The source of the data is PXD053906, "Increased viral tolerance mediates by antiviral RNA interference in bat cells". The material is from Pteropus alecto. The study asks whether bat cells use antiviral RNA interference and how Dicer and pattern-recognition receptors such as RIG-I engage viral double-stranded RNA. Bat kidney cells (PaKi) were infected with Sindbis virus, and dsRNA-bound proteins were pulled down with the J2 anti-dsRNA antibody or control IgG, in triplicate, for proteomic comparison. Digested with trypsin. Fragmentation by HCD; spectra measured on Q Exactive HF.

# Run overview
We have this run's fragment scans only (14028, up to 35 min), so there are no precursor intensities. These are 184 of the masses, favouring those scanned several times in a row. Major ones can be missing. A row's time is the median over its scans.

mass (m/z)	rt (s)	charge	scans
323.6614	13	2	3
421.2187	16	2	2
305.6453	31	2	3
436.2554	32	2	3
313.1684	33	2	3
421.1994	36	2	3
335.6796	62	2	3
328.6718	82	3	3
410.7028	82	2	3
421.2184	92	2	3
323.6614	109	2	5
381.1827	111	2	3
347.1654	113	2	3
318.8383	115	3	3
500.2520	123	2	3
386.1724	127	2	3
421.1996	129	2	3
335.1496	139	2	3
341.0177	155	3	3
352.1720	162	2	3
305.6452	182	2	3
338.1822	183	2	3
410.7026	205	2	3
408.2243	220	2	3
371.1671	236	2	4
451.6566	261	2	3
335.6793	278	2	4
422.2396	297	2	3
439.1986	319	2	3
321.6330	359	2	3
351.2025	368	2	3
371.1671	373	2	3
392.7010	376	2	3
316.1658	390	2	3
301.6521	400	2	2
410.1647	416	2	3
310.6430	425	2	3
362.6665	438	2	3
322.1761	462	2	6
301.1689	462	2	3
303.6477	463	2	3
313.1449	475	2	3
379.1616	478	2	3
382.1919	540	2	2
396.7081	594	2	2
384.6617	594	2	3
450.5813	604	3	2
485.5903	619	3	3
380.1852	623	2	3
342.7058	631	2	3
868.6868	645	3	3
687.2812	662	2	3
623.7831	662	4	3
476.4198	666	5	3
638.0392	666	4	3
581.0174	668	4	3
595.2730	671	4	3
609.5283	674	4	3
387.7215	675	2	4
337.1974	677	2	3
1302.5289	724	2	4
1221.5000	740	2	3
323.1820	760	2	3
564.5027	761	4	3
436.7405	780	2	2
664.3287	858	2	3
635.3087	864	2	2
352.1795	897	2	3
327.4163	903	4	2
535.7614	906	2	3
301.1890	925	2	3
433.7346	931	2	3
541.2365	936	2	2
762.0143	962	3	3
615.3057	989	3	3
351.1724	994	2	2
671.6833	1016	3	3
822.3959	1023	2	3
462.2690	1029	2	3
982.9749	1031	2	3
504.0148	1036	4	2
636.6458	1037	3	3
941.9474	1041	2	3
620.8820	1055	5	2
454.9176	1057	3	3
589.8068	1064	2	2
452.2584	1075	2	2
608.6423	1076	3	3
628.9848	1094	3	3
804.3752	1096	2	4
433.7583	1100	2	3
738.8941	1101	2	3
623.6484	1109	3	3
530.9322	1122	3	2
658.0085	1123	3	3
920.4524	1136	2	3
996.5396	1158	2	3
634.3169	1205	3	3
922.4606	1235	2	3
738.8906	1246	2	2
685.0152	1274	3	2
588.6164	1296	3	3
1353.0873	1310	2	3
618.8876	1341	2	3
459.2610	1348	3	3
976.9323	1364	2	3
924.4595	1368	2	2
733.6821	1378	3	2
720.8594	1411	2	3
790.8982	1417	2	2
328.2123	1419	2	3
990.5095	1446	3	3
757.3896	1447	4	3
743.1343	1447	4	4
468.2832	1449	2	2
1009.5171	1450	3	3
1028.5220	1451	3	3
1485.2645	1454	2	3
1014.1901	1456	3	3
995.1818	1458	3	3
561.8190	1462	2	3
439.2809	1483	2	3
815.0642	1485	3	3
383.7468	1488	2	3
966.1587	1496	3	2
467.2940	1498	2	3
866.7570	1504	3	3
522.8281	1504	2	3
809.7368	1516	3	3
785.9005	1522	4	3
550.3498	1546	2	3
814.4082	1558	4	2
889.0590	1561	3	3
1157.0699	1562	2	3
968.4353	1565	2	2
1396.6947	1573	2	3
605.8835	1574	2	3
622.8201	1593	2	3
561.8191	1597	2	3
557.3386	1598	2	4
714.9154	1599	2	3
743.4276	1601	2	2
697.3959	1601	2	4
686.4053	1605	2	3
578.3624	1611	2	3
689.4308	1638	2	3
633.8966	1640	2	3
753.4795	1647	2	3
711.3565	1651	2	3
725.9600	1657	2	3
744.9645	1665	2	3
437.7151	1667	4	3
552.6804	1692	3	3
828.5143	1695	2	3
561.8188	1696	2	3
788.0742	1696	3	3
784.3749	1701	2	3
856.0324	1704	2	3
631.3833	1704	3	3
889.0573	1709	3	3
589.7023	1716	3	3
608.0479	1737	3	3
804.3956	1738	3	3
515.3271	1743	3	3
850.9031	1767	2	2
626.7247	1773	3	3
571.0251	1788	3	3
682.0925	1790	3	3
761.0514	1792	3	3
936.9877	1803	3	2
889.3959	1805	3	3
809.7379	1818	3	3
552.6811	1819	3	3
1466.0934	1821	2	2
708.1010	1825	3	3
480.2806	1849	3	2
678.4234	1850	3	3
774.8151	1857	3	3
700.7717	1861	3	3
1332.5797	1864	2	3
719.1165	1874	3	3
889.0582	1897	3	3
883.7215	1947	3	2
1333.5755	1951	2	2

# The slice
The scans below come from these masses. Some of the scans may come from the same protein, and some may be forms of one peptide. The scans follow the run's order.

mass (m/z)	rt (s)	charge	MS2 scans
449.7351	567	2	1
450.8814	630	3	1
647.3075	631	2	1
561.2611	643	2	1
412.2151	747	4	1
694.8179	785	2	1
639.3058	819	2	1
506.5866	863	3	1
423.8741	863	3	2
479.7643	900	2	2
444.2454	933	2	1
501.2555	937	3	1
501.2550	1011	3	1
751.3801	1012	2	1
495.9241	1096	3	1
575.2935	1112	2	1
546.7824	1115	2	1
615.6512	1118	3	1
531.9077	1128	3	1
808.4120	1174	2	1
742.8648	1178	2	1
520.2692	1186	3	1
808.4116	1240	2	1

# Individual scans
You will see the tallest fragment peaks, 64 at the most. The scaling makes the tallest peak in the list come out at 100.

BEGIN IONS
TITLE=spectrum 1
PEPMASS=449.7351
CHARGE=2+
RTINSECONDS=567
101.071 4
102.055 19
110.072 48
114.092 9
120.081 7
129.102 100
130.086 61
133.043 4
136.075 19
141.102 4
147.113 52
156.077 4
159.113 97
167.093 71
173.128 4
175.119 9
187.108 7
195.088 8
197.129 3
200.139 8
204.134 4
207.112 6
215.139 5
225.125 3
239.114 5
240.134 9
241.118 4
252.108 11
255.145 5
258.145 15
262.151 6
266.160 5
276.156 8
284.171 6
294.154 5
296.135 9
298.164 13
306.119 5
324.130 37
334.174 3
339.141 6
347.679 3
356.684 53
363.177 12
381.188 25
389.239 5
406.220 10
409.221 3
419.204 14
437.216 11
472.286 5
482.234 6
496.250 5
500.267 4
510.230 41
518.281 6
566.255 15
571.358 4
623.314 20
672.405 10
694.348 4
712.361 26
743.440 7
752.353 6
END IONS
Candidates:
* SVH(cam)ELEK (prob. 0.75)
From: Myosin-9 (PAL_GLEAN10015410, L5KG11), if the peptide is right
Ion assignments: 102.055 imm. E; 110.072 imm. H; 129.102 y(1)-H2O; 130.086 y(1)-NH3; 147.113 y(1); 159.113 a(2); 187.108 b(2); 258.145 y(2)-H2O; 266.160 int(VH(cam)-CO); 276.156 y(2); 294.154 int(VH(cam)); 296.135 int(H(cam)E-CO); 306.119 int(H(cam)E-H2O); 324.130 int(H(cam)E); 347.679 y(5)-H2O^2; 356.684 y(5)^2; 363.177 b(3)-H2O; 381.188 b(3); 389.239 y(3); 406.220 y(6)^2; 419.204 int(H(cam)EL-H2O); 437.216 int(H(cam)EL); 482.234 a(4); 500.267 y(4)-H2O; 510.230 b(4); 518.281 y(4); 566.255 int(H(cam)ELE); 623.314 b(5); 694.348 y(5)-H2O; 712.361 y(5); 752.353 b(6)

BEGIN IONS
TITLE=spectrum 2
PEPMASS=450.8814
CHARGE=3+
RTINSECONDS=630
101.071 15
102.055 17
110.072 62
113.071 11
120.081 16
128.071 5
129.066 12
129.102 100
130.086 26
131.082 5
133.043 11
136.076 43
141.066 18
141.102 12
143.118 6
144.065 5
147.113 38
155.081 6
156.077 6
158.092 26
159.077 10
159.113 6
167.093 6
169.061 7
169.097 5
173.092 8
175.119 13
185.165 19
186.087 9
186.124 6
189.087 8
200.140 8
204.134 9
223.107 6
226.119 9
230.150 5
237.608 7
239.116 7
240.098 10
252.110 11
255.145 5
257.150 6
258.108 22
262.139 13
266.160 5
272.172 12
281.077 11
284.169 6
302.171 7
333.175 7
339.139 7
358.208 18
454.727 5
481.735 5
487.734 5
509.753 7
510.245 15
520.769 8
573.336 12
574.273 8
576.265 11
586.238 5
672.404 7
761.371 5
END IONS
Candidates:
* NAEQFK(cam)DQADK (prob. 0.70)
From: Myosin-9 (PAL_GLEAN10015410, L5KG11), if the peptide is right
Ion assignments: 101.071 imm. Q; 102.055 imm. E; 120.081 imm. F; 129.102 y(1)-H2O; 130.086 y(1)-NH3; 147.113 y(1); 158.092 a(2); 167.093 y(3)^2; 169.061 b(2)-NH3; 186.087 b(2); 262.139 y(2); 333.175 y(3); 454.727 y(7)^2; 509.753 y(8)-H2O^2; 510.245 y(8)-NH3^2; 574.273 y(9)-H2O^2; 576.265 y(5); 761.371 y(6)

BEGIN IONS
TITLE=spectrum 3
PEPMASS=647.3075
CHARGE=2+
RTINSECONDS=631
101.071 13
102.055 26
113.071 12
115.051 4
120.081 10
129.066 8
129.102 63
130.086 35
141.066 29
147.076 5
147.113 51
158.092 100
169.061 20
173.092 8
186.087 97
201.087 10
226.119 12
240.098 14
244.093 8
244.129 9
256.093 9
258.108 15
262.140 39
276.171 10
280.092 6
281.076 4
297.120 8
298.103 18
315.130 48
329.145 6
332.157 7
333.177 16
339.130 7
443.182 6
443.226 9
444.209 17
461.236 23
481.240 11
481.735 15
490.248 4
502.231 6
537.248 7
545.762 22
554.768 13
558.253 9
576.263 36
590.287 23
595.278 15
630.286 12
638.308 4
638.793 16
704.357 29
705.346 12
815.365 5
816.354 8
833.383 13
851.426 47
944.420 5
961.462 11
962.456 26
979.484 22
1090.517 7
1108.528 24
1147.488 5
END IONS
Candidates:
* NAEQFKDQADK (prob. 0.99)
From: Myosin-9 (PAL_GLEAN10015410, L5KG11)
Ion assignments: 101.071 imm. Q; 102.055 imm. E; 120.081 imm. F; 129.102 y(1)-H2O; 130.086 y(1)-NH3; 147.113 y(1); 158.092 a(2); 169.061 b(2)-NH3; 173.092 int(AE-CO); 186.087 b(2); 201.087 int(AE); 240.098 int(EQ-H2O); 244.093 int(DQ); 244.129 y(2)-H2O; 258.108 int(EQ); 262.140 y(2); 276.171 int(FK); 297.120 b(3)-H2O; 298.103 b(3)-NH3; 315.130 b(3); 329.145 int(AEQ); 333.177 y(3); 443.226 y(4)-H2O; 444.209 y(4)-NH3; 461.236 y(4); 481.240 y(8)-H2O^2; 481.735 y(8)-NH3^2; 490.248 y(8)^2; 545.762 y(9)-H2O^2; 554.768 y(9)^2; 558.253 y(5)-H2O; 576.263 y(5); 590.287 y(10)^2; 638.308 parent-H2O^2; 638.793 parent-NH3^2; 704.357 y(6); 815.365 b(7)-H2O; 816.354 b(7)-NH3; 833.383 b(7); 851.426 y(7); 944.420 b(8)-NH3; 962.456 y(8)-NH3; 979.484 y(8); 1090.517 y(9)-H2O; 1108.528 y(9)

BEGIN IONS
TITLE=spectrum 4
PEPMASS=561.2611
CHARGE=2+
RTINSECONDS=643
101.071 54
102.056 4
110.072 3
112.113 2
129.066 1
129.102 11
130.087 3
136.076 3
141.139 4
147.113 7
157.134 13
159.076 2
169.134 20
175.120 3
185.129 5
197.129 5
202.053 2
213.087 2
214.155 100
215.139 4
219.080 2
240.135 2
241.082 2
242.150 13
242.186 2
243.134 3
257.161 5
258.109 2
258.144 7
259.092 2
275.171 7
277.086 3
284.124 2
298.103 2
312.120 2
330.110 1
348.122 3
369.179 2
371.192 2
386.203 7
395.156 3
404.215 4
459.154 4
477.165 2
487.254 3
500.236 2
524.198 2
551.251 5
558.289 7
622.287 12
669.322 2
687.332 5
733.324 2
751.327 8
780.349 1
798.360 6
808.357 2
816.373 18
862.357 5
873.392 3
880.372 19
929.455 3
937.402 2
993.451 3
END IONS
Candidates:
* (cam)-ALEEAM(ox)EQK (prob. 0.85)
From: Myosin-9 (PAL_GLEAN10015410, L5KG11)
Ion assignments: 101.071 a(1); 102.056 imm. E; 129.066 b(1); 129.102 y(1)-H2O; 130.087 y(1)-NH3; 147.113 y(1); 214.155 a(2); 215.139 int(LE-CO); 219.080 int(AM(ox)); 241.082 int(EE-H2O); 242.150 b(2); 243.134 int(LE); 257.161 y(2)-H2O; 258.109 int(EQ); 258.144 y(2)-NH3; 259.092 int(EE); 275.171 y(2); 277.086 int(M(ox)E); 330.110 int(EAM(ox)-H2O); 348.122 int(EAM(ox)); 371.192 b(3); 386.203 y(3)-H2O; 404.215 y(3); 477.165 int(EEAM(ox)); 487.254 y(4)-CH4SO; 500.236 b(4); 551.251 y(4); 558.289 y(5)-CH4SO; 622.287 y(5); 687.332 y(6)-CH4SO; 733.324 y(6)-H2O; 751.327 y(6); 816.373 y(7)-CH4SO; 862.357 y(7)-H2O; 880.372 y(7); 929.455 y(8)-CH4SO; 993.451 y(8)

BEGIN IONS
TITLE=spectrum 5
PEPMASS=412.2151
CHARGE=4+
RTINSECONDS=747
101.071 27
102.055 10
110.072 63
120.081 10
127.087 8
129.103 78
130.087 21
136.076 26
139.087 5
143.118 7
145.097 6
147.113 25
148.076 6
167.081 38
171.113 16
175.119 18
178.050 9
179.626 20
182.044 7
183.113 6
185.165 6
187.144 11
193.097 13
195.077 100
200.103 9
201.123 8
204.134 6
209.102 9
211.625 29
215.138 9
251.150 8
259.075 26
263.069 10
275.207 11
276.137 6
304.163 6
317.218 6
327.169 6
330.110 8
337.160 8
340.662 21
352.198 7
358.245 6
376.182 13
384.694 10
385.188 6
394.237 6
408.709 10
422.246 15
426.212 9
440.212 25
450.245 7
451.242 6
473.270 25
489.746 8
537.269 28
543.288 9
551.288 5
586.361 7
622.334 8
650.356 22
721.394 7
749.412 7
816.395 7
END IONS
Candidates:
* QM(ox)ATLHAQVIDM(ox)KK (prob. 0.99)
From: Myosin-9 (PAL_GLEAN10015410, L5KG11)
Ion assignments: 101.071 a(1); 110.072 imm. H; 129.103 y(1)-H2O; 130.087 y(1)-NH3; 147.113 y(1); 179.626 y(3)-CH4SO^2; 211.625 y(3)^2; 259.075 b(2)-NH3; 275.207 y(2); 330.110 b(3)-NH3; 337.160 int(HAQ); 340.662 b(6)-H2O^2; 352.198 int(TLH); 358.245 y(3)-CH4SO; 376.182 b(7)-H2O^2; 385.188 b(7)^2; 422.246 y(3); 440.212 b(8)-H2O^2; 450.245 int(LHAQ); 473.270 y(4)-CH4SO; 489.746 b(9)-H2O^2; 537.269 y(4); 543.288 y(9)^2; 650.356 y(5); 749.412 y(6)

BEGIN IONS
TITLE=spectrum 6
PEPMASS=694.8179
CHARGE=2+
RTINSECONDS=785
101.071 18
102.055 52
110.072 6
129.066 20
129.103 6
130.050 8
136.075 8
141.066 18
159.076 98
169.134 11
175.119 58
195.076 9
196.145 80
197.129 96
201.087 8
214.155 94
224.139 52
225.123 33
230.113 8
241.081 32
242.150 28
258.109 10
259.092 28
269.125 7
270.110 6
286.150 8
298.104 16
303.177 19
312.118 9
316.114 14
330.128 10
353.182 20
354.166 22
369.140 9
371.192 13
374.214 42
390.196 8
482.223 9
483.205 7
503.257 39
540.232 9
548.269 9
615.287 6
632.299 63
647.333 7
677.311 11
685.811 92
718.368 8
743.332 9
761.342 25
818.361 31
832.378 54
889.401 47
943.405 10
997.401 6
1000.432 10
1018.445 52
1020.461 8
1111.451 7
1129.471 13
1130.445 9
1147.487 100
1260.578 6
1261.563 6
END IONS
Candidates:
* QLEE(cam)AEEEAQR (prob. 0.50)
* QLEEAE(cam)EEAQR (prob. 0.20)
From: Myosin-9 (PAL_GLEAN10015410, L5KG11), if the peptide is right
Ion assignments, taking the likeliest candidate: 101.071 a(1); 102.055 imm. E; 175.119 y(1); 201.087 int(AE); 214.155 a(2); 224.139 b(2)-H2O; 225.123 b(2)-NH3; 230.113 int(E(cam)A-CO); 241.081 int(EE-H2O); 242.150 b(2); 258.109 int(E(cam)A); 259.092 int(EE); 286.150 y(2)-NH3; 298.104 int(EE(cam)-H2O); 303.177 y(2); 312.118 int(AEE-H2O); 316.114 int(EE(cam)); 330.128 int(AEE); 353.182 b(3)-H2O; 354.166 b(3)-NH3; 371.192 b(3); 374.214 y(3); 503.257 y(4); 540.232 b(4)-NH3; 632.299 y(5); 685.811 parent-H2O^2; 743.332 y(6)-H2O; 761.342 y(6); 832.378 y(7); 1000.432 y(8)-H2O; 1018.445 y(8); 1129.471 y(9)-H2O; 1147.487 y(9); 1260.578 y(10)

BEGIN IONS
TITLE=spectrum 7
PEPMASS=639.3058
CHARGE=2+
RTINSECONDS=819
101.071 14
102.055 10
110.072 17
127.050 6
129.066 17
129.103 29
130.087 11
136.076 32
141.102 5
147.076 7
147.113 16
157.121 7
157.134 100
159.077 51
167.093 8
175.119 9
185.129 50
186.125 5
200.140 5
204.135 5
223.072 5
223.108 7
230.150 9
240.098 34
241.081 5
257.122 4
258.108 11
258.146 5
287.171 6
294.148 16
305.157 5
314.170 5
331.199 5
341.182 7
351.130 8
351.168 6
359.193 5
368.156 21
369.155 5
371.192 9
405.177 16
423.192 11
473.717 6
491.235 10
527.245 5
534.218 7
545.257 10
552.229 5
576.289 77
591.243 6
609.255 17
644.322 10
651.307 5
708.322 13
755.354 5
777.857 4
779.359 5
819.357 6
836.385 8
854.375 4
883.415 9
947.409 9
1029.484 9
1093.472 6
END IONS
Candidates:
* ALEQQVE(cam)EM(ox)K (prob. 0.75)
From: Myosin-9 (PAL_GLEAN10015410, L5KG11), if the peptide is right
Ion assignments: 101.071 imm. Q; 102.055 imm. E; 129.103 y(1)-H2O; 130.087 y(1)-NH3; 147.113 y(1); 157.134 a(2); 185.129 b(2); 230.150 y(2)-CH4SO; 294.148 y(2); 314.170 b(3); 359.193 y(3)-CH4SO; 371.192 int(LEQ); 405.177 y(3)-H2O; 423.192 y(3); 473.717 y(7)-H2O^2; 545.257 y(4)-CH4SO; 591.243 y(4)-H2O; 609.255 y(4); 644.322 y(5)-CH4SO; 708.322 y(5); 819.357 y(6)-NH3; 836.385 y(6); 947.409 y(7)-NH3; 1029.484 y(8)-CH4SO; 1093.472 y(8)

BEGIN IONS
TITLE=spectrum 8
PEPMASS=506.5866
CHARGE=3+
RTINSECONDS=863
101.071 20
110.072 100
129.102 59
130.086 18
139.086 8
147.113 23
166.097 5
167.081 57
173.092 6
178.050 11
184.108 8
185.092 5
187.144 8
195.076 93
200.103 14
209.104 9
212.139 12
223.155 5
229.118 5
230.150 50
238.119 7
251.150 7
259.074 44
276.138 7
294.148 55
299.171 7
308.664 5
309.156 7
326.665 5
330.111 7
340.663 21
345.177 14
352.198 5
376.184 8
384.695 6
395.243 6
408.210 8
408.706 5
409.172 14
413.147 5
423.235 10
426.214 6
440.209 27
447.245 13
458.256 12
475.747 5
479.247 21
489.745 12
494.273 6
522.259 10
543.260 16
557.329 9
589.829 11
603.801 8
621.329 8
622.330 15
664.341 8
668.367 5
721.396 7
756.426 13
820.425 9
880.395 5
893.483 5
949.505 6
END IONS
Against scan 5, the neutral mass is about 128.09 Da lighter. Recurring here: that scan's y(1). Shifted by that mass, divided by the ion's charge: that scan's y(3) to 294.148 (y(2) here), y(4) to 409.172 (y(3) here), y(5) to 522.259 (y(4) here), y(6) to 621.329 (y(5) here), y(9)^2 to 479.247 (y(8)^2 here).
Candidates:
* QM(ox)ATLHAQVIDM(ox)K (prob. 0.99)
From: Myosin-9 (PAL_GLEAN10015410, L5KG11)
Ion assignments: 101.071 a(1); 110.072 imm. H; 129.102 y(1)-H2O; 130.086 y(1)-NH3; 147.113 y(1); 173.092 int(AT); 200.103 int(AQ); 209.104 int(HA); 223.155 int(LH-CO); 229.118 int(ID); 230.150 y(2)-CH4SO; 251.150 int(LH); 259.074 b(2)-NH3; 276.138 y(2)-H2O; 294.148 y(2); 299.171 int(AQV); 330.111 b(3)-NH3; 340.663 b(6)-H2O^2; 345.177 y(3)-CH4SO; 352.198 int(TLH); 376.184 b(7)-H2O^2; 409.172 y(3); 423.235 int(ATLH); 440.209 b(8)-H2O^2; 447.245 y(8)-CH4SO^2; 479.247 y(8)^2; 489.745 b(9)-H2O^2; 522.259 y(4); 543.260 b(5)-H2O; 557.329 y(5)-CH4SO; 603.801 b(11)-H2O^2; 621.329 y(5); 756.426 y(7)-CH4SO; 820.425 y(7); 880.395 b(8)-NH3; 893.483 y(8)-CH4SO

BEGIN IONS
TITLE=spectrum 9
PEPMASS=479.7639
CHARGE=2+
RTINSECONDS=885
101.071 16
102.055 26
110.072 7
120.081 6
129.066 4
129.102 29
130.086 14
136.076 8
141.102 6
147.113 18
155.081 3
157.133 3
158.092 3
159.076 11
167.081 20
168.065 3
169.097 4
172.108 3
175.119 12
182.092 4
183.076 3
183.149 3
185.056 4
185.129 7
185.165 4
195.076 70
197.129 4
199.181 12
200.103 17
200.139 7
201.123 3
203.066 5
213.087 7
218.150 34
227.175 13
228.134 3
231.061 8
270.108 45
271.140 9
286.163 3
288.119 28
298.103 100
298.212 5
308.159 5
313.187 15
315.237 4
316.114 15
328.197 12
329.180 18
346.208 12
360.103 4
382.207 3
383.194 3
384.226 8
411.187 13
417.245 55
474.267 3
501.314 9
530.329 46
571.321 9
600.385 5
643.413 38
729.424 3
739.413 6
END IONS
Candidates:
* EE(cam)ILAQAK (prob. 0.40)
* (cam)-EEILAQAK (prob. 0.25)
* E(cam)EILAQAK (prob. 0.10)
From: Myosin-9 (PAL_GLEAN10015410, L5KG11), if the peptide is right
Ion assignments, taking the likeliest candidate: 101.071 imm. Q; 102.055 a(1); 129.102 y(1)-H2O; 130.086 y(1)-NH3; 147.113 y(1); 157.133 int(LA-CO); 172.108 int(AQ-CO); 185.129 int(LA); 199.181 int(IL-CO); 200.103 int(AQ); 200.139 y(2)-H2O; 201.123 y(2)-NH3; 218.150 y(2); 227.175 int(IL); 271.140 int(AQA); 288.119 a(2); 298.103 b(2)-H2O; 298.212 int(ILA); 313.187 int(LAQ); 316.114 b(2); 328.197 y(3)-H2O; 329.180 y(3)-NH3; 346.208 y(3); 384.226 int(LAQA); 411.187 b(3)-H2O; 417.245 y(4); 530.329 y(5); 643.413 y(6)

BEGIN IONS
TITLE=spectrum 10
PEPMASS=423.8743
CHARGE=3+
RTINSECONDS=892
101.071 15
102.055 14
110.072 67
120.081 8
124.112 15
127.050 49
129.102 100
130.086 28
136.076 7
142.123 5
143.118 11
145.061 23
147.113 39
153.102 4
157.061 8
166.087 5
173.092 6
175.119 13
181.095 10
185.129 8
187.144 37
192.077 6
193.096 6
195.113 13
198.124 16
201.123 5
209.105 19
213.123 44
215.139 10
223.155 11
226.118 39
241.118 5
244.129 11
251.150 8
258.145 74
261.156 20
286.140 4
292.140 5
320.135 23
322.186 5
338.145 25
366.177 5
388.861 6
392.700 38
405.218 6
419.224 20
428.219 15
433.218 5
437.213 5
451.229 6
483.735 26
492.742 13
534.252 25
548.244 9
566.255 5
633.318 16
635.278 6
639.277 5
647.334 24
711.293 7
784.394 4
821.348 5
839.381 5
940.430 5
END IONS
Candidates:
* (cam)-DLEAHIDSANK (prob. 0.55)
* D(cam)LEAHIDSANK (prob. 0.15)
From: Myosin-9 (PAL_GLEAN10015410, L5KG11), if the peptide is right
Ion assignments, taking the likeliest candidate: 102.055 imm. E; 110.072 imm. H; 129.102 y(1)-H2O; 130.086 y(1)-NH3; 145.061 a(1); 147.113 y(1); 244.129 y(2)-NH3; 258.145 a(2); 261.156 y(2); 286.140 b(2); 320.135 int(EAH-H2O); 322.186 int(AHI); 338.145 int(EAH); 366.177 int(HID); 392.700 y(7)^2; 419.224 y(4); 428.219 y(8)^2; 437.213 int(AHID); 451.229 int(LEAH); 483.735 y(9)-H2O^2; 492.742 y(9)^2; 534.252 y(5); 647.334 y(6); 784.394 y(7)

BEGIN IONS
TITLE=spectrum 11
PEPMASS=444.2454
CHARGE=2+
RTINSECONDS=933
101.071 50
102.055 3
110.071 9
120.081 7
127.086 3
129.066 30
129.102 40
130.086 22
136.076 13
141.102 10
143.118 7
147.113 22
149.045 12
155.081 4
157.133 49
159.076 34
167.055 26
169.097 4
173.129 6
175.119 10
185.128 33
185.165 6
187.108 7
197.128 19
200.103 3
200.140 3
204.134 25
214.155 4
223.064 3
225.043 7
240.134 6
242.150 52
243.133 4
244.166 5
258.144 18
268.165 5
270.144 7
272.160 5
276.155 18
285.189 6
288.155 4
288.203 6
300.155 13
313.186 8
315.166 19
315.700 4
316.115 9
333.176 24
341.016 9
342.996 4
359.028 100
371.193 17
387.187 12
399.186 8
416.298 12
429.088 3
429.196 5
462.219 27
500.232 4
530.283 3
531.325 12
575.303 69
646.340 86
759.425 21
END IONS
Candidates:
* GALALEE(cam)K (prob. 0.40)
* GALALE(cam)EK (prob. 0.35)
From: Myosin-9 (PAL_GLEAN10015410, L5KG11), if the peptide is right
Ion assignments, taking the likeliest candidate: 101.071 a(2); 102.055 imm. E; 129.066 b(2); 129.102 y(1)-H2O; 130.086 y(1)-NH3; 147.113 y(1); 157.133 int(AL-CO); 185.128 int(AL); 214.155 a(3); 242.150 b(3); 243.133 int(LE); 285.189 a(4); 288.155 y(4)^2; 313.186 b(4); 315.166 y(2)-H2O; 316.115 int(EE(cam)); 333.176 y(2); 429.196 int(LEE(cam)); 462.219 y(3); 500.232 int(ALEE(cam)); 575.303 y(4); 646.340 y(5); 759.425 y(6)

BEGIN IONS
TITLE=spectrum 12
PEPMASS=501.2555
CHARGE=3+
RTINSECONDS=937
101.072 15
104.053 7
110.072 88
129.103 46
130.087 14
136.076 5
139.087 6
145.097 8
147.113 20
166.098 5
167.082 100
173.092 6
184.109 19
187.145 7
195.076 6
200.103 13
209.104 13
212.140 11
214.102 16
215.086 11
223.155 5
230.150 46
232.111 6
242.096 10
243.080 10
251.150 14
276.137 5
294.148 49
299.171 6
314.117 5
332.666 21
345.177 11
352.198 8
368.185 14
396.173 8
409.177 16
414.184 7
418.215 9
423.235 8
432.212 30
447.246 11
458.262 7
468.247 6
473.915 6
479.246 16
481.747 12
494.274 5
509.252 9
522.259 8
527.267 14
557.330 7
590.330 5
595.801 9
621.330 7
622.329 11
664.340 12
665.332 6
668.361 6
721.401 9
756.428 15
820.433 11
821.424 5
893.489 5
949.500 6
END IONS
Against scan 8, this peptide measures about 15.99 Da lighter. The peaks in common include scan 8's y(1), y(2), y(3), y(4), y(5), y(7) and y(8)^2.
Candidates:
* QMATLHAQVIDM(ox)K (prob. 0.99)
From: Myosin-9 (PAL_GLEAN10015410, L5KG11)
Ion assignments: 101.072 a(1); 104.053 imm. M; 110.072 imm. H; 129.103 y(1)-H2O; 130.087 y(1)-NH3; 145.097 int(AT-CO); 147.113 y(1); 173.092 int(AT); 200.103 int(AQ); 209.104 int(HA); 223.155 int(LH-CO); 230.150 y(2)-CH4SO; 232.111 a(2); 242.096 b(2)-H2O; 243.080 b(2)-NH3; 251.150 int(LH); 276.137 y(2)-H2O; 294.148 y(2); 299.171 int(AQV); 314.117 b(3)-NH3; 332.666 b(6)-H2O^2; 345.177 y(3)-CH4SO; 352.198 int(TLH); 368.185 b(7)-H2O^2; 409.177 y(3); 414.184 b(4)-H2O; 423.235 int(ATLH); 432.212 b(8)-H2O^2; 447.246 y(8)-CH4SO^2; 458.262 y(4)-CH4SO; 479.246 y(8)^2; 481.747 b(9)-H2O^2; 522.259 y(4); 527.267 b(5)-H2O; 557.330 y(5)-CH4SO; 595.801 b(11)-H2O^2; 621.330 y(5); 756.428 y(7)-CH4SO; 820.433 y(7); 893.489 y(8)-CH4SO

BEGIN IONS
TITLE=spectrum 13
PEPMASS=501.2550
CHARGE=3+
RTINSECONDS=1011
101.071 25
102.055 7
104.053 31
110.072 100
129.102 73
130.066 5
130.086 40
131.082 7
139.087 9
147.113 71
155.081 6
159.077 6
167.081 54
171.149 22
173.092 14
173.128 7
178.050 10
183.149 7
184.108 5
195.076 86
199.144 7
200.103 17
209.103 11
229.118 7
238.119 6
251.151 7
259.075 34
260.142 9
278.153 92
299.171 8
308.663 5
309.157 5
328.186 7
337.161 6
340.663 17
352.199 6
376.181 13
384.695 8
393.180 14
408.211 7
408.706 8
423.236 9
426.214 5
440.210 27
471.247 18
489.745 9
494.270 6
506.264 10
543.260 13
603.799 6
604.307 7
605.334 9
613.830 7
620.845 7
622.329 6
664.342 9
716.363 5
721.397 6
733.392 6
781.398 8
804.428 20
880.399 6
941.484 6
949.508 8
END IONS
Against scan 8, the neutral mass is about 15.99 Da lighter. Shared peaks include scan 8's y(1). Moved by the same mass: scan 8's y(2) to 278.153, y(3) to 393.180, y(4) to 506.264, y(5) to 605.334, y(7) to 804.428.
Candidates:
* QM(ox)ATLHAQVIDMK (prob. 0.99)
From: Myosin-9 (PAL_GLEAN10015410, L5KG11)
Ion assignments: 101.071 a(1); 104.053 imm. M; 110.072 imm. H; 129.102 y(1)-H2O; 130.086 y(1)-NH3; 147.113 y(1); 155.081 int(AT-H2O); 173.092 int(AT); 200.103 int(AQ); 209.103 int(HA); 229.118 int(ID); 251.151 int(LH); 259.075 b(2)-NH3; 260.142 y(2)-H2O; 278.153 y(2); 299.171 int(AQV); 328.186 int(VID); 337.161 int(HAQ); 340.663 b(6)-H2O^2; 352.199 int(TLH); 376.181 b(7)-H2O^2; 393.180 y(3); 423.236 int(ATLH); 440.210 b(8)-H2O^2; 471.247 y(8)^2; 489.745 b(9)-H2O^2; 506.264 y(4); 543.260 b(5)-H2O; 603.799 b(11)-H2O^2; 605.334 y(5); 613.830 y(11)^2; 716.363 y(6)-NH3; 733.392 y(6); 804.428 y(7); 880.399 b(8)-NH3; 941.484 y(8)

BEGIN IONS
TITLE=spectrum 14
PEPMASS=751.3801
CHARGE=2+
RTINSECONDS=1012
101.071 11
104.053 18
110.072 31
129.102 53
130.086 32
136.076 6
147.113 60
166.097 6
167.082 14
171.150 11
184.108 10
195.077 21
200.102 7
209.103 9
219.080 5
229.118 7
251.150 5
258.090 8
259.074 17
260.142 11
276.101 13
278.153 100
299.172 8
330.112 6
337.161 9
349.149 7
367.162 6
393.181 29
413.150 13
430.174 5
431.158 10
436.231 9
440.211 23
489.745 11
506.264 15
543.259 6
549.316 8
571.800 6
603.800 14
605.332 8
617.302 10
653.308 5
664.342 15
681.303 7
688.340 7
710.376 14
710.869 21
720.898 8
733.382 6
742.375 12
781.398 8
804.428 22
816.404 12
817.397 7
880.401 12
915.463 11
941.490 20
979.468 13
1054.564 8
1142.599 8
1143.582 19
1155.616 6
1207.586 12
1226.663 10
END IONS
Same neutral mass as scan 13, at another charge and at about the same time. Shared peaks include scan 13's y(1), y(2), y(3), y(4), y(5), y(7) and y(8).
Candidates:
* QM(ox)ATLHAQVIDMK (prob. 0.99)
From: Myosin-9 (PAL_GLEAN10015410, L5KG11)
Ion assignments: 101.071 a(1); 104.053 imm. M; 110.072 imm. H; 129.102 y(1)-H2O; 130.086 y(1)-NH3; 147.113 y(1); 200.102 int(AQ); 209.103 int(HA); 219.080 int(M(ox)A); 229.118 int(ID); 251.150 int(LH); 258.090 b(2)-H2O; 259.074 b(2)-NH3; 260.142 y(2)-H2O; 276.101 b(2); 278.153 y(2); 299.172 int(AQV); 330.112 b(3)-NH3; 337.161 int(HAQ); 393.181 y(3); 430.174 b(4)-H2O; 431.158 b(4)-NH3; 436.231 int(HAQV); 440.211 b(8)-H2O^2; 489.745 b(9)-H2O^2; 506.264 y(4); 543.259 b(5)-H2O; 603.800 b(11)-H2O^2; 605.332 y(5); 681.303 b(6)-NH3; 742.375 parent-H2O^2; 804.428 y(7); 880.401 b(8)-NH3; 941.490 y(8); 979.468 b(9)-NH3; 1054.564 y(9); 1155.616 y(10); 1207.586 b(11)-NH3; 1226.663 y(11)

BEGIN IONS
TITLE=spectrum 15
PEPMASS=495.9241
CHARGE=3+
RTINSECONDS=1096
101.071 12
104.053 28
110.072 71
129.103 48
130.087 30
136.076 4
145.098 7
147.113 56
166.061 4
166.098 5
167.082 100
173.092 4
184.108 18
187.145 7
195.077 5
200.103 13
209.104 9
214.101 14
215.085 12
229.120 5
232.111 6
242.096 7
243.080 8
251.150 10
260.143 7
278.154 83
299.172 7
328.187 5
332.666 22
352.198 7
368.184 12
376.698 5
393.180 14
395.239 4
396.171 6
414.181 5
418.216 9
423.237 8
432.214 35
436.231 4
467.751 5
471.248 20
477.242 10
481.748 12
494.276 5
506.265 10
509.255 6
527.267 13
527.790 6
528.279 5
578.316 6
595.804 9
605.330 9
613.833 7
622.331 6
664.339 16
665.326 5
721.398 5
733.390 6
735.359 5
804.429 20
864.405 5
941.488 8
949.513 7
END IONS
Compared with scan 13, this peptide measures about 15.99 Da lighter. Shared peaks include that scan's y(3), y(4), y(5), y(6), y(7), y(8), y(8)^2 and y(11)^2.
Candidates:
* QMATLHAQVIDMK (prob. 0.99)
From: Myosin-9 (PAL_GLEAN10015410, L5KG11)
Ion assignments: 101.071 a(1); 104.053 imm. M; 110.072 imm. H; 129.103 y(1)-H2O; 130.087 y(1)-NH3; 145.098 int(AT-CO); 147.113 y(1); 173.092 int(AT); 200.103 int(AQ); 209.104 int(HA); 229.120 int(ID); 232.111 a(2); 242.096 b(2)-H2O; 243.080 b(2)-NH3; 251.150 int(LH); 260.143 y(2)-H2O; 278.154 y(2); 299.172 int(AQV); 328.187 int(VID); 332.666 b(6)-H2O^2; 352.198 int(TLH); 368.184 b(7)-H2O^2; 393.180 y(3); 414.181 b(4)-H2O; 423.237 int(ATLH); 432.214 b(8)-H2O^2; 436.231 int(HAQV); 471.248 y(8)^2; 481.748 b(9)-H2O^2; 506.265 y(4); 527.267 b(5)-H2O; 527.790 y(9)^2; 578.316 y(10)^2; 595.804 b(11)-H2O^2; 605.330 y(5); 613.833 y(11)^2; 733.390 y(6); 735.359 b(7)-H2O; 804.429 y(7); 864.405 b(8)-NH3; 941.488 y(8)

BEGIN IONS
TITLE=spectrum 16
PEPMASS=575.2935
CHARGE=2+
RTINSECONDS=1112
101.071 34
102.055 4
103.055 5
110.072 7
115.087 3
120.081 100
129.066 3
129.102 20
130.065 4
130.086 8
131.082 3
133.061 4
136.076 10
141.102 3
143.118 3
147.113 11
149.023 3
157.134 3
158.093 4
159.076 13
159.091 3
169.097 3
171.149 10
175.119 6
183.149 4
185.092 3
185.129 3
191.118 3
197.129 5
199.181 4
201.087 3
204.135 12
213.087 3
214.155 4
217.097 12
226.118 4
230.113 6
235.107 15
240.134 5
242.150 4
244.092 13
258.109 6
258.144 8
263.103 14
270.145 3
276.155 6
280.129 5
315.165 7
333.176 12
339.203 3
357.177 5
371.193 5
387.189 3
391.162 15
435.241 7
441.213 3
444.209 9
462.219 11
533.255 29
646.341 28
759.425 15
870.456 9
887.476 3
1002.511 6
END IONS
Candidates:
* FDQLLAEE(cam)K (prob. 0.40)
* FDQLLAE(cam)EK (prob. 0.35)
From: Myosin-9 (PAL_GLEAN10015410, L5KG11), if the peptide is right
Ion assignments, taking the likeliest candidate: 101.071 imm. Q; 102.055 imm. E; 120.081 imm. F; 129.102 y(1)-H2O; 130.086 y(1)-NH3; 147.113 y(1); 157.134 int(LA-CO); 185.129 int(LA); 201.087 int(AE); 214.155 int(QL-CO); 235.107 a(2); 242.150 int(QL); 244.092 int(DQ); 263.103 b(2); 315.165 y(2)-H2O; 333.176 y(2); 357.177 int(DQL); 391.162 b(3); 435.241 y(7)-H2O^2; 444.209 y(3)-H2O; 462.219 y(3); 533.255 y(4); 646.341 y(5); 759.425 y(6); 870.456 y(7)-NH3; 887.476 y(7); 1002.511 y(8)

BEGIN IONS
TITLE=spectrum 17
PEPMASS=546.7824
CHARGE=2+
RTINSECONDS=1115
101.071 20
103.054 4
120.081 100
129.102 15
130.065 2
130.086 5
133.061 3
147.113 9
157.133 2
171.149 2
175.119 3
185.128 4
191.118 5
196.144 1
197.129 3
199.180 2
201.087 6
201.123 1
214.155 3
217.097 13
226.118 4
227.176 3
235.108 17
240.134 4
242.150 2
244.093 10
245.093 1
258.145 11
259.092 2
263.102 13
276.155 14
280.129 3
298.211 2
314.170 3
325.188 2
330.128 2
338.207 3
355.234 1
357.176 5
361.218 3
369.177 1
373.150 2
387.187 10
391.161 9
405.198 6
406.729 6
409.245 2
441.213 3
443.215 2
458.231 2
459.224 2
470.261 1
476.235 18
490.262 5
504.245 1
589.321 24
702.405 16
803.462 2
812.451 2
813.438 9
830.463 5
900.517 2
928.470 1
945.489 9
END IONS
Candidates:
* FDQLLAEEK (prob. 0.99)
From: Myosin-9 (PAL_GLEAN10015410, L5KG11)
Ion assignments: 101.071 imm. Q; 120.081 imm. F; 129.102 y(1)-H2O; 130.086 y(1)-NH3; 147.113 y(1); 157.133 int(LA-CO); 185.128 int(LA); 199.180 int(LL-CO); 201.087 int(AE); 214.155 int(QL-CO); 227.176 int(LL); 235.108 a(2); 242.150 int(QL); 244.093 int(DQ); 245.093 b(2)-H2O; 258.145 y(2)-H2O; 259.092 int(EE); 263.102 b(2); 276.155 y(2); 298.211 int(LLA); 314.170 int(LAE); 330.128 int(AEE); 355.234 int(QLL); 357.176 int(DQL); 373.150 b(3)-H2O; 387.187 y(3)-H2O; 391.161 b(3); 405.198 y(3); 406.729 y(7)-H2O^2; 443.215 int(LAEE); 470.261 int(DQLL); 476.235 y(4); 504.245 b(4); 589.321 y(5); 702.405 y(6); 812.451 y(7)-H2O; 813.438 y(7)-NH3; 830.463 y(7); 928.470 y(8)-NH3; 945.489 y(8)
Further peaks fit a co-eluting peptide: KVPQVSTPTLVEVSR, charge 3, m/z 547.32; its peaks: 175.119 y(1); 361.218 y(3); 490.262 y(4); 803.462 y(7); 900.517 y(8)

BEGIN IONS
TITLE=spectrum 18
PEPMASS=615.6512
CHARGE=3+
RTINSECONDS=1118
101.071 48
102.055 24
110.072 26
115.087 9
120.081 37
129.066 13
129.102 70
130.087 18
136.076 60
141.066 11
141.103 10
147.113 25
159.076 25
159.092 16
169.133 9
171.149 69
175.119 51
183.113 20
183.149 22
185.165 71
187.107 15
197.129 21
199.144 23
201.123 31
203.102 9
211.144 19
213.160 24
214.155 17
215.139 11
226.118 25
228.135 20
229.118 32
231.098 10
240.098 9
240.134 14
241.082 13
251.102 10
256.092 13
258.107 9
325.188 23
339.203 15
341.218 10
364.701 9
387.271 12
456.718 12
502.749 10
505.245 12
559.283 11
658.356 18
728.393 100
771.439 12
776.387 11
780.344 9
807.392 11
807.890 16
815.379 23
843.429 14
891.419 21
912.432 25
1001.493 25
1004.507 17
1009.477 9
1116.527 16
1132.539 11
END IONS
Candidates:
* IVQLEEQLDNETKER at M+1 (prob. 0.99)
From: Myosin-9 (PAL_GLEAN10015410, L5KG11)
Ion assignments: 101.071 imm. Q; 102.055 imm. E; 175.119 y(1); 185.165 a(2); 213.160 b(2); 341.218 b(3); 502.749 y(8)^2; 776.387 y(6); 807.392 y(13)-H2O^2; 807.890 y(13)-NH3^2; 891.419 y(7); 1004.507 y(8); 1132.539 y(9)

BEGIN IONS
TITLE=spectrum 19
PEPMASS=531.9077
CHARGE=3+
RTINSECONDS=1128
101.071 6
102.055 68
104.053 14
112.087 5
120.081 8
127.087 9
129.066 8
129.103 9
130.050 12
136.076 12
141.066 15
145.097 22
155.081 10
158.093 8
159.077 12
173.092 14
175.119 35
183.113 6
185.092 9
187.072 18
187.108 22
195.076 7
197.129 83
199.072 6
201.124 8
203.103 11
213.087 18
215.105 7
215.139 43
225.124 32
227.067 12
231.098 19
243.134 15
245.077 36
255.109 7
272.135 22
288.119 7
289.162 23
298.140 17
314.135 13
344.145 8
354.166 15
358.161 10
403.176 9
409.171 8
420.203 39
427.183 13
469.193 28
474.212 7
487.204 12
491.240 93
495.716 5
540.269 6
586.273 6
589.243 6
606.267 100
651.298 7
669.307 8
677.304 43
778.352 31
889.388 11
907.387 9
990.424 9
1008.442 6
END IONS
Candidates:
* ELEDVTETADAMNR (prob. 0.99)
From: Myosin-9 (PAL_GLEAN10015410, L5KG11)
Ion assignments: 102.055 a(1); 104.053 imm. M; 112.087 imm. R-NH3; 145.097 int(TA-CO); 155.081 int(TA-H2O); 158.093 y(1)-NH3; 159.077 int(AD-CO); 173.092 int(TA); 175.119 y(1); 183.113 int(VT-H2O); 187.072 int(AD); 187.108 int(DV-CO); 201.124 int(VT); 203.103 int(TE-CO); 213.087 int(TE-H2O); 215.105 int(DV); 215.139 a(2); 225.124 b(2)-H2O; 227.067 int(ED-H2O); 231.098 int(TE); 243.134 b(2); 245.077 int(ED); 272.135 y(2)-NH3; 288.119 int(TAD); 289.162 y(2); 344.145 int(EDV); 354.166 b(3)-H2O; 358.161 int(LED); 403.176 y(3)-NH3; 420.203 y(3); 469.193 b(4)-H2O; 474.212 y(4)-NH3; 487.204 b(4); 491.240 y(4); 495.716 y(9)-H2O^2; 586.273 b(5); 589.243 y(5)-NH3; 606.267 y(5); 669.307 b(6)-H2O; 677.304 y(6); 778.352 y(7); 889.388 y(8)-H2O; 907.387 y(8); 990.424 y(9)-H2O; 1008.442 y(9)

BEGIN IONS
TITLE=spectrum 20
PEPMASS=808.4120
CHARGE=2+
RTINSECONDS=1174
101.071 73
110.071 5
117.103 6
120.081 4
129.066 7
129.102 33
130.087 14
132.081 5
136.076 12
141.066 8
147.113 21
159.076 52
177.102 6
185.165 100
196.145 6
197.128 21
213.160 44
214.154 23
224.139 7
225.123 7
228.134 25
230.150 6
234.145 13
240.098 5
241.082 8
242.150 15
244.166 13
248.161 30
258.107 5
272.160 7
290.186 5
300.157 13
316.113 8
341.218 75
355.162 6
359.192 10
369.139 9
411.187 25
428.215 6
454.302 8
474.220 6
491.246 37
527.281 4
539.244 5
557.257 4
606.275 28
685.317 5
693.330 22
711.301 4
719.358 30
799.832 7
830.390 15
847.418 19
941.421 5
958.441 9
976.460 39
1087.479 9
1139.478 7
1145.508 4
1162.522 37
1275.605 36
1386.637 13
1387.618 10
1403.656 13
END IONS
Candidates:
* IVQLE(cam)EQLDNETK (prob. 0.90)
From: Myosin-9 (PAL_GLEAN10015410, L5KG11)
Ion assignments: 101.071 imm. Q; 129.102 y(1)-H2O; 130.087 y(1)-NH3; 147.113 y(1); 185.165 a(2); 213.160 b(2); 214.154 int(QL-CO); 228.134 int(VQ); 230.150 y(2)-H2O; 240.098 int(EQ-H2O); 242.150 int(QL); 248.161 y(2); 258.107 int(EQ); 272.160 int(LE(cam)-CO); 300.157 int(LE(cam)); 316.113 int(E(cam)E); 341.218 b(3); 359.192 y(3)-H2O; 428.215 int(QLE(cam)); 454.302 b(4); 474.220 y(4)-NH3; 491.246 y(4); 527.281 int(VQLE(cam)); 557.257 int(QLE(cam)E); 606.275 y(5); 693.330 y(11)-H2O^2; 719.358 y(6); 830.390 y(7)-NH3; 847.418 y(7); 958.441 y(8)-H2O; 976.460 y(8); 1162.522 y(9); 1275.605 y(10); 1386.637 y(11)-NH3; 1403.656 y(11)

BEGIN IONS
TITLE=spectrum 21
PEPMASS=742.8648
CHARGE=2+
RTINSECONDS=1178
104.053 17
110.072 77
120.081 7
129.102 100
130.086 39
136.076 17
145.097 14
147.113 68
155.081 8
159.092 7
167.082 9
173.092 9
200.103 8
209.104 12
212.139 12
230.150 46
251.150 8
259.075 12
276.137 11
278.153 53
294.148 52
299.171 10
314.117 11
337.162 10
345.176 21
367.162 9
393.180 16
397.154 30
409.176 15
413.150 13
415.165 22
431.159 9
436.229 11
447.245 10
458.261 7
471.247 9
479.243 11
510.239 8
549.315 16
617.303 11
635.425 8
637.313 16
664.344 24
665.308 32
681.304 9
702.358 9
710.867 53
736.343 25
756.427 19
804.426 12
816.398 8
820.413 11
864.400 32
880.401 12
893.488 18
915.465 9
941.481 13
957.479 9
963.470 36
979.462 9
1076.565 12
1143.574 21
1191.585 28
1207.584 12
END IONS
Compared with scan 12, this peptide measures about 17.03 Da lighter. Recurring here: that scan's y(1), y(2), y(3) and y(8)^2.
Candidates:
* (pyro)-QMATLHAQVIDM(ox)K (prob. 0.99)
From: Myosin-9 (PAL_GLEAN10015410, L5KG11)
Ion assignments: 104.053 imm. M; 110.072 imm. H; 129.102 y(1)-H2O; 130.086 y(1)-NH3; 145.097 int(AT-CO); 147.113 y(1); 155.081 int(AT-H2O); 173.092 int(AT); 200.103 int(AQ); 209.104 int(HA); 230.150 y(2)-CH4SO; 251.150 int(LH); 276.137 y(2)-H2O; 294.148 y(2); 299.171 int(AQV); 314.117 b(3); 337.162 int(HAQ); 345.176 y(3)-CH4SO; 397.154 b(4)-H2O; 409.176 y(3); 415.165 b(4); 436.229 int(HAQV); 447.245 y(8)-CH4SO^2; 458.261 y(4)-CH4SO; 479.243 y(8)^2; 510.239 b(5)-H2O; 637.313 a(6); 665.308 b(6); 710.867 parent-CH4SO^2; 736.343 b(7); 756.427 y(7)-CH4SO; 820.413 y(7); 864.400 b(8); 893.488 y(8)-CH4SO; 957.479 y(8); 963.470 b(9); 1076.565 b(10); 1191.585 b(11)

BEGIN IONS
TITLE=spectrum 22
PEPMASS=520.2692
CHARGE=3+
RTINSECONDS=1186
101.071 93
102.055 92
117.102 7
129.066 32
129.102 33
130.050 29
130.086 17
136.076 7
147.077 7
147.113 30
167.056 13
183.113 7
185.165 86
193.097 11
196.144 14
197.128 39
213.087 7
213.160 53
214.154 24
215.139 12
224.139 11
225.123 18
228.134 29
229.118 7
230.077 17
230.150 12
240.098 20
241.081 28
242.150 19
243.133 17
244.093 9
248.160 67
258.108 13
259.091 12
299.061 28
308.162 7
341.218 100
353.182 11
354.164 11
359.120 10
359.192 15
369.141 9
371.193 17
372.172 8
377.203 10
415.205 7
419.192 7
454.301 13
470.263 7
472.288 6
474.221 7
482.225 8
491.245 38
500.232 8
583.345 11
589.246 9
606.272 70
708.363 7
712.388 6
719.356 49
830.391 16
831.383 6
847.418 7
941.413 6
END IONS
Compared with scan 20, this peptide measures about 57.02 Da lighter. Shared peaks include that scan's b(3), b(4), y(1), y(2), y(4), y(5), y(6) and y(7).
Candidates:
* IVQLEEQLDNETK (prob. 0.99)
From: Myosin-9 (PAL_GLEAN10015410, L5KG11)
Ion assignments: 101.071 imm. Q; 102.055 imm. E; 129.102 y(1)-H2O; 130.086 y(1)-NH3; 147.113 y(1); 185.165 a(2); 213.160 b(2); 214.154 int(QL-CO); 215.139 int(LE-CO); 225.123 int(LE-H2O); 228.134 int(VQ); 229.118 int(LD); 230.077 int(DN); 230.150 y(2)-H2O; 240.098 int(EQ-H2O); 241.081 int(EE-H2O); 242.150 int(QL); 243.133 int(LE); 244.093 int(NE); 248.160 y(2); 258.108 int(EQ); 259.091 int(EE); 341.218 b(3); 353.182 int(QLE-H2O); 359.120 int(DNE); 359.192 y(3)-H2O; 371.193 int(QLE); 377.203 y(3); 415.205 y(7)-H2O^2; 454.301 b(4); 470.263 int(VQLE); 474.221 y(4)-NH3; 491.245 y(4); 500.232 int(QLEE); 583.345 b(5); 589.246 y(5)-NH3; 606.272 y(5); 712.388 b(6); 719.356 y(6); 830.391 y(7)-NH3; 847.418 y(7)

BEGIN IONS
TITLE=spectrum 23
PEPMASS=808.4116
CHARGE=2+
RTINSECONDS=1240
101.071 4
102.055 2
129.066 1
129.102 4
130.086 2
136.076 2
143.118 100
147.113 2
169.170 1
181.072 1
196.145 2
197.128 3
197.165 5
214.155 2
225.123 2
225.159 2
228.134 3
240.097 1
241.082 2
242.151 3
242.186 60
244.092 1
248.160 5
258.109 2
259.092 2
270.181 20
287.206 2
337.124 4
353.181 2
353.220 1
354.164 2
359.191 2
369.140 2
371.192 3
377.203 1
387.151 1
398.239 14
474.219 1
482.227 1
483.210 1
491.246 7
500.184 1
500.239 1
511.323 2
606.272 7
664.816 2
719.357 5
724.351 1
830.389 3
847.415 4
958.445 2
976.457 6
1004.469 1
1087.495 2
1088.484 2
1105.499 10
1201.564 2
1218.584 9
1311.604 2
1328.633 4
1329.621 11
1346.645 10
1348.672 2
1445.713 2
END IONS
The same precursor as scan 20. A modification may sit on another residue here, which would move the fragments between the two sites. The peaks in common include scan 20's y(1), y(2), y(4), y(5), y(6), y(7) and y(8).
Candidates:
* (cam)-IVQLEEQLDNETK (prob. 0.85)
From: Myosin-9 (PAL_GLEAN10015410, L5KG11)
Ion assignments: 101.071 imm. Q; 102.055 imm. E; 129.102 y(1)-H2O; 130.086 y(1)-NH3; 143.118 a(1); 147.113 y(1); 214.155 int(QL-CO); 228.134 int(VQ); 240.097 int(EQ-H2O); 241.082 int(EE-H2O); 242.151 int(QL); 242.186 a(2); 244.092 int(NE); 248.160 y(2); 258.109 int(EQ); 259.092 int(EE); 270.181 b(2); 353.181 int(QLE-H2O); 359.191 y(3)-H2O; 369.140 int(EEQ-H2O); 371.192 int(QLE); 377.203 y(3); 387.151 int(EEQ); 398.239 b(3); 474.219 y(4)-NH3; 491.246 y(4); 511.323 b(4); 606.272 y(5); 664.816 y(11)-H2O^2; 719.357 y(6); 830.389 y(7)-NH3; 847.415 y(7); 958.445 y(8)-H2O; 976.457 y(8); 1087.495 y(9)-H2O; 1105.499 y(9); 1201.564 y(10)-NH3; 1218.584 y(10); 1328.633 y(11)-H2O; 1329.621 y(11)-NH3; 1346.645 y(11); 1445.713 y(12)

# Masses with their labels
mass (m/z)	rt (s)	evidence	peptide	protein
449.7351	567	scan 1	SVH(cam)ELEK (uncertain)	Myosin-9 (L5KG11), if the peptide is right
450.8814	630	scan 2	NAEQFK(cam)DQADK (uncertain)	Myosin-9 (L5KG11), if the peptide is right
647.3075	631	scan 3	NAEQFKDQADK	Myosin-9 (L5KG11)
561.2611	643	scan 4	(cam)-ALEEAM(ox)EQK	Myosin-9 (L5KG11)
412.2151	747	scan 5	QM(ox)ATLHAQVIDM(ox)KK	Myosin-9 (L5KG11)
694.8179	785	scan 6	QLEE(cam)AEEEAQR (uncertain)	Myosin-9 (L5KG11), if the peptide is right
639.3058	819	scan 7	ALEQQVE(cam)EM(ox)K (uncertain)	Myosin-9 (L5KG11), if the peptide is right
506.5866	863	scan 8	QM(ox)ATLHAQVIDM(ox)K	Myosin-9 (L5KG11)
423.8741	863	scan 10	(cam)-DLEAHIDSANK (uncertain)	Myosin-9 (L5KG11), if the peptide is right
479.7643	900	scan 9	EE(cam)ILAQAK (only a guess)	Myosin-9 (L5KG11), if the peptide is right
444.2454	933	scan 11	GALALEE(cam)K (only a guess)	Myosin-9 (L5KG11), if the peptide is right
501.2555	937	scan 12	QMATLHAQVIDM(ox)K	Myosin-9 (L5KG11)
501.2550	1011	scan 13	QM(ox)ATLHAQVIDMK	Myosin-9 (L5KG11)
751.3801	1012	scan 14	QM(ox)ATLHAQVIDMK	Myosin-9 (L5KG11)
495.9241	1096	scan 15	QMATLHAQVIDMK	Myosin-9 (L5KG11)
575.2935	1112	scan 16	FDQLLAEE(cam)K (only a guess)	Myosin-9 (L5KG11), if the peptide is right
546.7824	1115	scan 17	FDQLLAEEK	Myosin-9 (L5KG11)
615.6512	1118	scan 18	IVQLEEQLDNETKER at M+1	Myosin-9 (L5KG11)
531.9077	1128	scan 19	ELEDVTETADAMNR	Myosin-9 (L5KG11)
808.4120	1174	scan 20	IVQLE(cam)EQLDNETK	Myosin-9 (L5KG11)
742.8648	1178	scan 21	(pyro)-QMATLHAQVIDM(ox)K	Myosin-9 (L5KG11)
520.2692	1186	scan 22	IVQLEEQLDNETK	Myosin-9 (L5KG11)
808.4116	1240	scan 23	(cam)-IVQLEEQLDNETK	Myosin-9 (L5KG11)

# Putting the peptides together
- Scans 3, 4, 5, 8, 12, 13, 14, 15, 17, 18, 19, 20, 21, 22 and 23: 8 peptides of Myosin-9 (PAL_GLEAN10015410, L5KG11). These scans cover residues 1379-1392, 1467-1475, 1505-1513, 1837-1851, 1878-1888 and 1920-1933 of its 1981 residues. Scans 1, 2, 6, 7, 9, 10, 11 and 16 may belong here too.